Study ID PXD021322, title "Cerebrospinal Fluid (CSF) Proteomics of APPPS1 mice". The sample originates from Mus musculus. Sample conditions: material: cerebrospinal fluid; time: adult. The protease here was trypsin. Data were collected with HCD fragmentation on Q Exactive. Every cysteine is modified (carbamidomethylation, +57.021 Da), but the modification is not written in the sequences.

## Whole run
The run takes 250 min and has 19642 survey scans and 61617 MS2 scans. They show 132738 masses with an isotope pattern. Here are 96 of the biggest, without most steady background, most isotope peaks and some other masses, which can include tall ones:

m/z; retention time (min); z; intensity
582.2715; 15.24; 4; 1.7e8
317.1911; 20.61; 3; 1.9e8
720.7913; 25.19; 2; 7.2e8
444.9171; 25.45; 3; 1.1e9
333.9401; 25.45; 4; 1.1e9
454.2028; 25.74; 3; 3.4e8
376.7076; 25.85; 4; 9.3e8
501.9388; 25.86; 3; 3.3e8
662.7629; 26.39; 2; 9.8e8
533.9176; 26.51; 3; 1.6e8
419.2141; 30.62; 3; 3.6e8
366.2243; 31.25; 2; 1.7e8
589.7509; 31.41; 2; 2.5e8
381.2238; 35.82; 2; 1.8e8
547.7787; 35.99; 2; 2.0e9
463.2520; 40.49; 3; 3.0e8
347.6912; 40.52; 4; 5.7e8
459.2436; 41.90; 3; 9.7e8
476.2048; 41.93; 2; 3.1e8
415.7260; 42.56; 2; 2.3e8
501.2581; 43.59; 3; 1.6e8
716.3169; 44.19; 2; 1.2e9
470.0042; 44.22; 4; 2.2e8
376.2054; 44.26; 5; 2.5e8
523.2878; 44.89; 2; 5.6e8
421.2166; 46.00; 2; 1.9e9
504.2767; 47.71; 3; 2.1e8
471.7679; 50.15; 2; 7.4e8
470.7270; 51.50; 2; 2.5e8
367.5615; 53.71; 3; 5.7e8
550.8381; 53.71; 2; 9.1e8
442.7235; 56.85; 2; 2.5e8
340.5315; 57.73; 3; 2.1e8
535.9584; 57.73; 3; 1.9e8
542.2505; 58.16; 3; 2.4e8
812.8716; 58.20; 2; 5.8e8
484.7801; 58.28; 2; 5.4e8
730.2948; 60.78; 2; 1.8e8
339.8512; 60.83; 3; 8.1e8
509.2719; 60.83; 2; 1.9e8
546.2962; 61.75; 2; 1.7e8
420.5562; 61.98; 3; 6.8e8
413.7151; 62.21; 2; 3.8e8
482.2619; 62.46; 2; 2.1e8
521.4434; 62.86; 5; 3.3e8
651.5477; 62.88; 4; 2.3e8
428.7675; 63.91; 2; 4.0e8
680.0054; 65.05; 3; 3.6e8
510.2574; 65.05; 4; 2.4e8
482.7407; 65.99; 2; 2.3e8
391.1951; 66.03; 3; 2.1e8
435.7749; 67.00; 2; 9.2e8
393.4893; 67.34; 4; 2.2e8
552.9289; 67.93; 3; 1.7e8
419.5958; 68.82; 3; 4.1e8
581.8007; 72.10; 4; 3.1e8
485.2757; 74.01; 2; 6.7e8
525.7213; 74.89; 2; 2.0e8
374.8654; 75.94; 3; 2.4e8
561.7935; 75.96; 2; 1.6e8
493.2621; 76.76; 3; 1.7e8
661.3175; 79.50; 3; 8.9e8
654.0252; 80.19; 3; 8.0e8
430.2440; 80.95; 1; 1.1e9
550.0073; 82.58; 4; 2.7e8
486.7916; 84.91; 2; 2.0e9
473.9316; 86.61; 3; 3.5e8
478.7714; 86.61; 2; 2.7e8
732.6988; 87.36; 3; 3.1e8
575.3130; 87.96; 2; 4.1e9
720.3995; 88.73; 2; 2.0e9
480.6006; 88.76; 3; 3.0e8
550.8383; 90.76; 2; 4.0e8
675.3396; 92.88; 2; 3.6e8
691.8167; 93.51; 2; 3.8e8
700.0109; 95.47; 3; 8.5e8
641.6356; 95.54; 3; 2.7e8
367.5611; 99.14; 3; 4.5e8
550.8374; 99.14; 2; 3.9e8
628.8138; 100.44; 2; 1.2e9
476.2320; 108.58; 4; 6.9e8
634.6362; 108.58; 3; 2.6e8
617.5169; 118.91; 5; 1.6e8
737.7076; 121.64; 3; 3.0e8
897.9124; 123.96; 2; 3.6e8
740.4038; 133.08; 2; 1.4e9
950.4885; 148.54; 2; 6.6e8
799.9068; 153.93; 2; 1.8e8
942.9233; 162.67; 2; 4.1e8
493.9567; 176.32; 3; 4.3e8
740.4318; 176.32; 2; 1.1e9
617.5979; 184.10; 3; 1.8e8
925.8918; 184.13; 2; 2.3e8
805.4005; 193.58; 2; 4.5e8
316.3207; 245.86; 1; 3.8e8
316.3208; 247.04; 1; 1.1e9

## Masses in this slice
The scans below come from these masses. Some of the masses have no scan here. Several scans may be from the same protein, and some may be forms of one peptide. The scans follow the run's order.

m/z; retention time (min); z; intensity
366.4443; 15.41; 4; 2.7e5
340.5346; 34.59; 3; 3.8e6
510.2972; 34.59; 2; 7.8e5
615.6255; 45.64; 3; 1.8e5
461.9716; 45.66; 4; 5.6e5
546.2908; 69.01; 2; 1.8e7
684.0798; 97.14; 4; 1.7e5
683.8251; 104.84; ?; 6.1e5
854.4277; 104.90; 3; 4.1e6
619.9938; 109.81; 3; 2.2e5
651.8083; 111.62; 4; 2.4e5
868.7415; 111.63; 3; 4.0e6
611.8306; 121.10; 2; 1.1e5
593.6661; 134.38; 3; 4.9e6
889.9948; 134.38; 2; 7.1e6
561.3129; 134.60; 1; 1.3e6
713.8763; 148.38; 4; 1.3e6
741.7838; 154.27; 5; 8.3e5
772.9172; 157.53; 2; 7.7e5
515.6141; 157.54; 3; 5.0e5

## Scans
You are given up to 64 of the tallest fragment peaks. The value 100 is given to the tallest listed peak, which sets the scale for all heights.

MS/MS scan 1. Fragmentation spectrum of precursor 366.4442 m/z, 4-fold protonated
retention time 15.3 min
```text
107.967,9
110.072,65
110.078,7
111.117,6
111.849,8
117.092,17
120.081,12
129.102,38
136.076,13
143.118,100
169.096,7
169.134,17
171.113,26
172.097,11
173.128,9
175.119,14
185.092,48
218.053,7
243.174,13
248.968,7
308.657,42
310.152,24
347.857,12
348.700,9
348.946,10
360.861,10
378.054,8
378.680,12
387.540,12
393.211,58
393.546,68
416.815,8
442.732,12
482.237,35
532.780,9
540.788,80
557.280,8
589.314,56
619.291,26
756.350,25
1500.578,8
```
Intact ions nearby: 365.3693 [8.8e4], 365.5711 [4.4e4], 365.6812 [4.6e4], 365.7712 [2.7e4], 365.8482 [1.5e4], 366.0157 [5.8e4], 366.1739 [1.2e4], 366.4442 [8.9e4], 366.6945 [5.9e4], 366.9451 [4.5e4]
Likeliest peptide: AVDPPVKHHSYGR (very high)
Peak identities:
- 110.072: imm(H)
- 136.076: imm(Y)
- 143.118: a2
- 171.113: b2
- 175.119: y1
- 310.152: y5(2+)
- 360.861: y9(3+)
- 378.680: y6(2+)
- 393.211: y10(3+)
- 393.546: y10(3+) iso1
- 442.732: y7(2+)
- 482.237: y4
- 540.788: y9(2+)
- 589.314: y10(2+)
- 619.291: y5
- 756.350: y6

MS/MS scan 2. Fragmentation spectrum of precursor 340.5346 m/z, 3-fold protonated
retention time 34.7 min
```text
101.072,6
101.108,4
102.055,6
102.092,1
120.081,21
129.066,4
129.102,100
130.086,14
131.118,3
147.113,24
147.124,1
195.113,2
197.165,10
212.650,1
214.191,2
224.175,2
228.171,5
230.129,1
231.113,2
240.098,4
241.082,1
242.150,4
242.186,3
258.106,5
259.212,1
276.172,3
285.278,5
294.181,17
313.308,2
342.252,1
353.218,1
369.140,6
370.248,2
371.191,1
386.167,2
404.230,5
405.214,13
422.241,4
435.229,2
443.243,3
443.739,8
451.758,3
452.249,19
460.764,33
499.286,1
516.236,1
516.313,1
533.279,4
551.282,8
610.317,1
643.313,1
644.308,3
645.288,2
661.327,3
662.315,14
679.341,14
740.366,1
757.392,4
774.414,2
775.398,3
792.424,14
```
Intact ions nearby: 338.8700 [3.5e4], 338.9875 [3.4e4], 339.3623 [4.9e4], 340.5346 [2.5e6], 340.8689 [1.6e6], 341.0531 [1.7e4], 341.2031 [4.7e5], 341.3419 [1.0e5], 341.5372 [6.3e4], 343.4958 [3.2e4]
Likeliest peptide: VKIQEQFK (very high)
Peak identities:
- 101.072: imm(Q)
- 101.108: imm(K)
- 102.055: imm(E)
- 120.081: imm(F)
- 129.102: y1-H2O
- 130.086: y1-NH3
- 147.113: y1
- 214.191: int(KI-CO)
- 228.171: b2
- 242.150: int(IQ)
- 242.186: int(KI)
- 276.172: y2-H2O
- 294.181: y2
- 370.248: int(KIQ)
- 371.191: int(IQE)
- 386.167: int(QEQ)
- 404.230: y3-H2O
- 405.214: y3-NH3
- 422.241: y3
- 451.758: y7-H2O(2+)
- 452.249: y7-NH3(2+)
- 460.764: y7(2+)
- 499.286: int(KIQE)
- 551.282: y4
- 661.327: y5-H2O
- 662.315: y5-NH3
- 679.341: y5
- 774.414: y6-H2O
- 775.398: y6-NH3
- 792.424: y6

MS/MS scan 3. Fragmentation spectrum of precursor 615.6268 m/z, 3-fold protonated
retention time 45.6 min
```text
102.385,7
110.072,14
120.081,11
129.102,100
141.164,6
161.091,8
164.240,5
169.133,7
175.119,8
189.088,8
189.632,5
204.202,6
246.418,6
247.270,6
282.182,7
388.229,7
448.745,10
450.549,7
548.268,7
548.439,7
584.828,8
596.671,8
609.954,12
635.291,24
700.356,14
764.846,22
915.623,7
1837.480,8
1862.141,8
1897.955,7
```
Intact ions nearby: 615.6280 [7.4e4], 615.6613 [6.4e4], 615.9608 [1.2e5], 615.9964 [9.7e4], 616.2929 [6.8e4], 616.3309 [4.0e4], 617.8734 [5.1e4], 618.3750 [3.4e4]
Likeliest peptide: TSKWEKTDSFSCNVR (high)
Peak identities:
- 120.081: imm(F)
- 161.091: a2
- 175.119: y1
- 189.088: b2
- 388.229: y3
- 548.268: y4
- 609.954: prec-NH3(3+)
- 635.291: y5
- 764.846: y12(2+)

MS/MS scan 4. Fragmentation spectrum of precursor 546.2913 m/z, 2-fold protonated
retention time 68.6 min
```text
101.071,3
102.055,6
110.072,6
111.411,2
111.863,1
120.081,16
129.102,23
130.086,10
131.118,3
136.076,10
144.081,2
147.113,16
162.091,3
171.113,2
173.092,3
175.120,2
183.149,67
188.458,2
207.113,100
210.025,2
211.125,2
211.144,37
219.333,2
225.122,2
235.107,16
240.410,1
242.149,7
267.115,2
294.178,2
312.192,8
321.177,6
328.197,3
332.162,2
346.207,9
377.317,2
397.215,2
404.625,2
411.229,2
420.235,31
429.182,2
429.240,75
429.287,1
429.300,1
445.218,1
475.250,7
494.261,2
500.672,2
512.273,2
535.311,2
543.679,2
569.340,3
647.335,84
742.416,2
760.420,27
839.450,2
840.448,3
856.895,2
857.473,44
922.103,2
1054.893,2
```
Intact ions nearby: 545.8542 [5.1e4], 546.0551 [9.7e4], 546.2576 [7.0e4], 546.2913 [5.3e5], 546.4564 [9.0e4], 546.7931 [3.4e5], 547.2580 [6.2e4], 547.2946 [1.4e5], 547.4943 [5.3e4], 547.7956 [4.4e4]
Likeliest peptide: SFPLTAEQAK (very high)
Peak identities:
- 101.071: imm(Q)
- 102.055: imm(E)
- 120.081: imm(F)
- 129.102: y1-H2O
- 130.086: y1-NH3
- 147.113: y1
- 173.092: int(TA)
- 183.149: int(PL-CO)
- 207.113: a2
- 211.144: int(PL)
- 235.107: b2
- 312.192: int(PLT)
- 328.197: y3-H2O
- 332.162: b3
- 346.207: y3
- 420.235: y8-H2O(2+)
- 429.240: y8(2+)
- 475.250: y4
- 494.261: y9-NH3(2+)
- 512.273: int(PLTAE)
- 647.335: y6
- 742.416: y7-H2O
- 760.420: y7
- 840.448: y8-NH3
- 857.473: y8

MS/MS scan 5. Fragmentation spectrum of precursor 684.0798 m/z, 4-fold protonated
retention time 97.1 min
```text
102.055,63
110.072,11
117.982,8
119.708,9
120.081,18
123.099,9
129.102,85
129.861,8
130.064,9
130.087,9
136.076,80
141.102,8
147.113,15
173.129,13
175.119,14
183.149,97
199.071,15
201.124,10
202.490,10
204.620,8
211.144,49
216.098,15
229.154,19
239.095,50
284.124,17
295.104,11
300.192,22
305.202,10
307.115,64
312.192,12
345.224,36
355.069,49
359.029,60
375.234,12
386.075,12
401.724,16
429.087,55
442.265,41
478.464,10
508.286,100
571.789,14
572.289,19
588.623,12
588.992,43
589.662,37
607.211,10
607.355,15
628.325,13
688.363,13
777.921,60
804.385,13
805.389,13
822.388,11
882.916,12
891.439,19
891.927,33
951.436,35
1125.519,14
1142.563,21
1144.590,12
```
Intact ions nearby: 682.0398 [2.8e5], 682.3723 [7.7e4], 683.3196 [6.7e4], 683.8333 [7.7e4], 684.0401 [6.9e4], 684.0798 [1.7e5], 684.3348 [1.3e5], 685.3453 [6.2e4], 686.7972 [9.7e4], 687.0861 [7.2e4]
Likeliest peptide: KVQYESSEPADFKVDEDGTVYAVR isolated at M+1 (high)
Peak identities:
- 102.055: imm(E)
- 120.081: imm(F)
- 136.076: imm(Y)
- 175.119: y1
- 211.144: b2-NH3
- 284.124: int(PAD)
- 345.224: y3
- 508.286: y4
- 607.355: y5
- 804.385: b7-H2O
- 805.389: b7-H2O iso1
- 822.388: b7
- 882.916: y16-NH3(2+)
- 891.439: y16(2+)
- 951.436: b8

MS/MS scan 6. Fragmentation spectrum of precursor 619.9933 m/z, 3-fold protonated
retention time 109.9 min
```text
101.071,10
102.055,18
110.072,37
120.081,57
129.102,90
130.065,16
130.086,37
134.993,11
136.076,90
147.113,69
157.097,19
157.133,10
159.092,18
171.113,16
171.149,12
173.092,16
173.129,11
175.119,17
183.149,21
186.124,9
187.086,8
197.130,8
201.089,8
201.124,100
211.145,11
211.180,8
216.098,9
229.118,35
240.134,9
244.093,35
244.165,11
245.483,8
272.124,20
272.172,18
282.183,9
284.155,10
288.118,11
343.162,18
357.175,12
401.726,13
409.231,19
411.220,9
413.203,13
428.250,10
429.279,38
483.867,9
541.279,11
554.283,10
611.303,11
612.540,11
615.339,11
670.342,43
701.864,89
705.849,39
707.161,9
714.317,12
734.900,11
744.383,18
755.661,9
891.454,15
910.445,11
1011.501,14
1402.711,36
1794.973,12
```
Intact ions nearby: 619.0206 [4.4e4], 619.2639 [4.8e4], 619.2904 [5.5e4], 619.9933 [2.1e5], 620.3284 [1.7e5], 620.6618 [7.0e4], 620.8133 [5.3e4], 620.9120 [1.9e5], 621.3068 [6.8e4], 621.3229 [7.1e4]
Likeliest peptide: VGDAIPSVEVFEGEPGKK (very high)
Peak identities:
- 102.055: imm(E)
- 120.081: imm(F)
- 129.102: a2
- 130.086: y1-NH3
- 147.113: y1
- 157.097: b2
- 244.093: int(GDA)
- 272.124: b3
- 282.183: int(AIP)
- 343.162: b4
- 357.175: int(GDAI)
- 413.203: int(PSVE)
- 429.279: y4
- 615.339: y6
- 701.864: y13(2+)
- 744.383: y7
- 891.454: y8
- 1402.711: y13

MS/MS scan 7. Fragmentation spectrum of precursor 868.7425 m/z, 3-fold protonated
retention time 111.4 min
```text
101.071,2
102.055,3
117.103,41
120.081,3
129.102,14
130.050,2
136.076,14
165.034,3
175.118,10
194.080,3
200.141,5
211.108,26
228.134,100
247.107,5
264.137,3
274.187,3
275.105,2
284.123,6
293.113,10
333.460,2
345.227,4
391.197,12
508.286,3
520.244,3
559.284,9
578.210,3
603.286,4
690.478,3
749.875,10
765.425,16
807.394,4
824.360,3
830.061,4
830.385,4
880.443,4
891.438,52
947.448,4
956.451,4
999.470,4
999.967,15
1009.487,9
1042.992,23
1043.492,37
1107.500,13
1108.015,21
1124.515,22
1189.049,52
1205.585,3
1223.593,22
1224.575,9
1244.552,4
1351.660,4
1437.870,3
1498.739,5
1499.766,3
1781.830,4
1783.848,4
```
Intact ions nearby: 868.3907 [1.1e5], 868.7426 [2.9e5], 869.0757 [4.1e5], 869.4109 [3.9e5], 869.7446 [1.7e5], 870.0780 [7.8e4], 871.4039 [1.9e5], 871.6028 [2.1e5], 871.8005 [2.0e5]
Likeliest peptide: VQYESSEPADFKVDEDGTVYAVR (very high)
Peak identities:
- 101.071: imm(Q)
- 102.055: imm(E)
- 120.081: imm(F)
- 136.076: imm(Y)
- 175.118: y1
- 200.141: a2
- 211.108: b2-NH3
- 228.134: b2
- 274.187: y2
- 284.123: int(PAD)
- 293.113: int(YE)
- 345.227: y3
- 391.197: b3
- 508.286: y4
- 520.244: b4
- 559.284: int(PADFK)
- 603.286: y11-H2O(2+)
- 749.875: y13(2+)
- 765.425: y7
- 807.394: y14(2+)
- 880.443: y8
- 891.438: y16(2+)
- 947.448: y17-NH3(2+)
- 999.470: y18(2+)
- 1009.487: y9
- 1042.992: y19(2+)
- 1043.492: y19(2+) iso1
- 1107.500: y20(2+)
- 1124.515: y10
- 1189.049: y21(2+)
- 1205.585: y11-H2O
- 1223.593: y11
- 1244.552: y22-NH3(2+)
- 1351.660: y12
- 1498.739: y13

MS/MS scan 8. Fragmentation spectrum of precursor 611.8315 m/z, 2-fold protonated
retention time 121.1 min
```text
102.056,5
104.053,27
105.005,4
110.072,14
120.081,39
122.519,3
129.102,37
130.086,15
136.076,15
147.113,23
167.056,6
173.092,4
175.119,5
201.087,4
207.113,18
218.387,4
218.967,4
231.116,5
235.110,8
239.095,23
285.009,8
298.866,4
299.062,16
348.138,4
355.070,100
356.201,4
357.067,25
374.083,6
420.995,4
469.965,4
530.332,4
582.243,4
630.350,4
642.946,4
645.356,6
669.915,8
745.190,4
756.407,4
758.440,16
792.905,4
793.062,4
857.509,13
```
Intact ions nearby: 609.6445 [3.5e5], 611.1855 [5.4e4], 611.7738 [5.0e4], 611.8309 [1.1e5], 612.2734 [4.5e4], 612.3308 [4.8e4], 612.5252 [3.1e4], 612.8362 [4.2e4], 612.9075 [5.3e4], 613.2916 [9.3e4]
Likeliest peptide: FSMVIDNGIVK (high)
Peak identities:
- 104.053: imm(M)
- 120.081: imm(F)
- 129.102: y1-H2O
- 130.086: y1-NH3
- 147.113: y1
- 207.113: a2
- 235.110: b2
- 348.138: b3-H2O
- 530.332: y5
- 645.356: y6
- 758.440: y7
- 857.509: y8

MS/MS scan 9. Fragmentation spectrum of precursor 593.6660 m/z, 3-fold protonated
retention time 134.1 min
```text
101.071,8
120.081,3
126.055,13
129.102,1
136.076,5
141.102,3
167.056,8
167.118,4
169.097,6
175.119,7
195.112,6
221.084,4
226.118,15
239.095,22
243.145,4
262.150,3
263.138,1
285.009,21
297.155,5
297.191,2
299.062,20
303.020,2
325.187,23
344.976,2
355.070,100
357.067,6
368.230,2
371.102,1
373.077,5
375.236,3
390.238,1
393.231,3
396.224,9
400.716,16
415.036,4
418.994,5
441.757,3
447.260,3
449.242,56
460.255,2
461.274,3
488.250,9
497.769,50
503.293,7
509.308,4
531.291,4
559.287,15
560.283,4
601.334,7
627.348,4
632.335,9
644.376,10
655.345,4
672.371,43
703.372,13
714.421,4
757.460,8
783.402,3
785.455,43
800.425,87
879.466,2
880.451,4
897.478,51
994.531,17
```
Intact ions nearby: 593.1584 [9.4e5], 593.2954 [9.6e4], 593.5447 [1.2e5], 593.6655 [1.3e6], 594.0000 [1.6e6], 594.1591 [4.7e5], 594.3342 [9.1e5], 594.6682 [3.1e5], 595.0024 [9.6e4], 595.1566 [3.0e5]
Likeliest peptide: APQVYILPPPAEQLSR (very high)
Peak identities:
- 101.071: imm(Q)
- 136.076: imm(Y)
- 141.102: a2
- 167.118: int(PP-CO)
- 169.097: b2
- 175.119: y1
- 195.112: int(PP)
- 226.118: int(PQ)
- 243.145: y4-H2O(2+)
- 262.150: y2
- 263.138: int(VY)
- 297.155: b3
- 325.187: int(PQV)
- 368.230: a4
- 375.236: y3
- 390.238: int(YIL)
- 396.224: b4
- 400.716: y7(2+)
- 449.242: y8(2+)
- 488.250: int(PQVY)
- 497.769: y9(2+)
- 503.293: y4
- 531.291: a5
- 559.287: b5
- 601.334: int(PQVYI)
- 632.335: y5
- 644.376: a6
- 655.345: b6-NH3
- 672.371: b6
- 703.372: y6
- 714.421: int(PQVYIL)
- 757.460: a7
- 783.402: y7-NH3
- 785.455: b7
- 800.425: y7
- 879.466: y8-H2O
- 880.451: y8-NH3
- 897.478: y8
- 994.531: y9

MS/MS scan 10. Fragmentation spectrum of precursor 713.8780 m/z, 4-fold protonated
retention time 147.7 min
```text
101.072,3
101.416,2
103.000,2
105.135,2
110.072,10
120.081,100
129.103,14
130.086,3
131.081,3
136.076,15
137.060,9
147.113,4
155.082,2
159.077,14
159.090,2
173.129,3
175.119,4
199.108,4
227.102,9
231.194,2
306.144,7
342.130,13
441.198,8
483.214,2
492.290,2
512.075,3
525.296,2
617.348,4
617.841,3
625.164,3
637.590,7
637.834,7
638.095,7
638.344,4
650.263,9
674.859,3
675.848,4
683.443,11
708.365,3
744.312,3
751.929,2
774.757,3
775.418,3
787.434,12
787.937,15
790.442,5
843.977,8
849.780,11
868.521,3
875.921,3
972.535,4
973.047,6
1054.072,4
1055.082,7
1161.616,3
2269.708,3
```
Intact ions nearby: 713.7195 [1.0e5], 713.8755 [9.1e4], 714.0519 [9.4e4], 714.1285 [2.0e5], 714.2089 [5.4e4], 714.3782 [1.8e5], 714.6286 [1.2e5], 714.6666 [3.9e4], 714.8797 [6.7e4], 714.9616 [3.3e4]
Likeliest peptide: TGFPEDVYSAVLPKDVHEGQPLLNVK (high)
Peak identities:
- 101.072: imm(Q)
- 110.072: imm(H)
- 120.081: imm(F)
- 129.103: y1-H2O
- 130.086: y1-NH3
- 131.081: a2
- 136.076: imm(Y)
- 147.113: y1
- 159.077: b2
- 199.108: int(PE-CO)
- 227.102: int(PE)
- 306.144: b3
- 342.130: int(PED)
- 441.198: int(PEDV)
- 525.296: y14(3+)
- 617.348: y11(2+)
- 637.590: y23(4+)
- 674.859: y12(2+)
- 683.443: y6
- 787.434: y14(2+)
- 787.937: y14(2+) iso1
- 843.977: y15(2+)
- 849.780: y23(3+)
- 868.521: y8
- 972.535: y18(2+)
- 1054.072: y19(2+)

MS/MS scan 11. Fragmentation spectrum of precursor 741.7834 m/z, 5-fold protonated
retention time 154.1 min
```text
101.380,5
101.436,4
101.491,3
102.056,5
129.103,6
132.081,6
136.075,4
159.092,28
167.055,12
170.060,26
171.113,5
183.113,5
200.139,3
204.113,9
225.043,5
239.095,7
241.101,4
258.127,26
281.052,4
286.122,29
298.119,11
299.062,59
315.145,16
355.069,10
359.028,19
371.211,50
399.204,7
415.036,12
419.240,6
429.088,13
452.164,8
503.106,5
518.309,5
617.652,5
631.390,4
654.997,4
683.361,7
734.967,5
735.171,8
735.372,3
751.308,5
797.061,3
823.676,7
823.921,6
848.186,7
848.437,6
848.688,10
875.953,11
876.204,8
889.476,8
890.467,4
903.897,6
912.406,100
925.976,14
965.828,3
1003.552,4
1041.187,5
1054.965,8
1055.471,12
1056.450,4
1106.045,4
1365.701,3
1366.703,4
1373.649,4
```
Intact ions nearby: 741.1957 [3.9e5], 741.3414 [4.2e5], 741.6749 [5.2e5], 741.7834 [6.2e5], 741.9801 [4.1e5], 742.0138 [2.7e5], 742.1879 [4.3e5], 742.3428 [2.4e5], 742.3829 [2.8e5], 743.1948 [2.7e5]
Likeliest peptide: WQVAVNLSREPTLTEEPMKEPHEIEEIVFPR isolated at M+1 (low)
Peak identities:
- 102.056: imm(E)
- 159.092: imm(W)
- 298.119: b2-NH3
- 315.145: b2
- 419.240: y3
- 518.309: y4
- 617.652: y15(3+)
- 631.390: y5
- 683.361: y11(2+)
- 889.476: y7
- 925.976: y15(2+)

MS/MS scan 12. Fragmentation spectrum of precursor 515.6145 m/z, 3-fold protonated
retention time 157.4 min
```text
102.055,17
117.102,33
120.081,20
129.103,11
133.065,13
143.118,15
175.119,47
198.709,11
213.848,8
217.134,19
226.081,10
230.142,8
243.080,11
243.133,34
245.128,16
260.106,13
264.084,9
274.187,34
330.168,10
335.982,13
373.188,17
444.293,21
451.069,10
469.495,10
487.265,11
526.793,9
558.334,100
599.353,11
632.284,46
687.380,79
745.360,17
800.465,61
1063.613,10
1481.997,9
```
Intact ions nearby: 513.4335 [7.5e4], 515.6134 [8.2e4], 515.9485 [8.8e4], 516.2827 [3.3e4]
Likeliest peptide: VCPFAGILENGIVR (very high)
Peak identities:
- 102.055: imm(E)
- 120.081: imm(F)
- 175.119: y1
- 217.134: int(PF-CO)
- 243.133: int(LE)
- 245.128: int(PF)
- 260.106: b2
- 274.187: y2
- 373.188: int(PFAG)
- 444.293: y4
- 558.334: y5
- 599.353: int(PFAGIL)
- 632.284: b6
- 687.380: y6
- 745.360: b7
- 800.465: y7

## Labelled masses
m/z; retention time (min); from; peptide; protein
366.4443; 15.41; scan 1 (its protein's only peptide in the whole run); AVDPPVKHHSYGR; Olfml2a (rests on one peptide)
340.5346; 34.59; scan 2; VKIQEQFK; Apoh
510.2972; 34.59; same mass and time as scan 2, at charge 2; VKIQEQFK; Apoh
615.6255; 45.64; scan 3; TSKWEKTDSFSCNVR; Ighg2b
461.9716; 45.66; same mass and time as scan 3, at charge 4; TSKWEKTDSFSCNVR; Ighg2b
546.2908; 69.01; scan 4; SFPLTAEQAK; Cdh2
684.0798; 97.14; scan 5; KVQYESSEPADFKVDEDGTVYAVR isolated at M+1; Cdh2
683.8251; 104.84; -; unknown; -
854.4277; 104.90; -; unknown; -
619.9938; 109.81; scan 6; VGDAIPSVEVFEGEPGKK; Prdx5
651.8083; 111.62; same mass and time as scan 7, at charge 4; VQYESSEPADFKVDEDGTVYAVR; Cdh2
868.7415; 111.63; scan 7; VQYESSEPADFKVDEDGTVYAVR; Cdh2
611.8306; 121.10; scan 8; FSMVIDNGIVK; Prdx5
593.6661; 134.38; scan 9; APQVYILPPPAEQLSR; Ighg2b
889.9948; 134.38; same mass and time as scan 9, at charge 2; APQVYILPPPAEQLSR; Ighg2b
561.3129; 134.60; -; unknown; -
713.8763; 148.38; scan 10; TGFPEDVYSAVLPKDVHEGQPLLNVK; Cdh2
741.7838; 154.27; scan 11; WQVAVNLSREPTLTEEPMKEPHEIEEIVFPR isolated at M+1 (uncertain); Cdh2, if the peptide is right
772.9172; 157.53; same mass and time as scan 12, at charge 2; VCPFAGILENGIVR; Apoh
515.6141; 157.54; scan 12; VCPFAGILENGIVR; Apoh

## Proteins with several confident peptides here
- Scans 2 and 12: 2 peptides of Beta-2-glycoprotein 1 (Apoh, Q01339). These scans cover residues 83-96 and 280-287 of its 345 residues.
- Scans 3 and 9: 2 peptides of Immunoglobulin heavy constant gamma 2B (Ighg2b, P01867). These scans cover residues 233-248 and 302-316 of its 404 residues.
- Scans 4, 5, 7 and 10: 4 peptides of Cadherin-2 (Cdh2, P15116). These scans cover residues 34-59 and 68-101 of its 906 residues. Scan 11 may belong here too.
- Scans 6 and 8: 2 peptides of Peroxiredoxin-5, mitochondrial (Prdx5, P99029). These scans cover residues 54-71 and 177-187 of its 210 residues.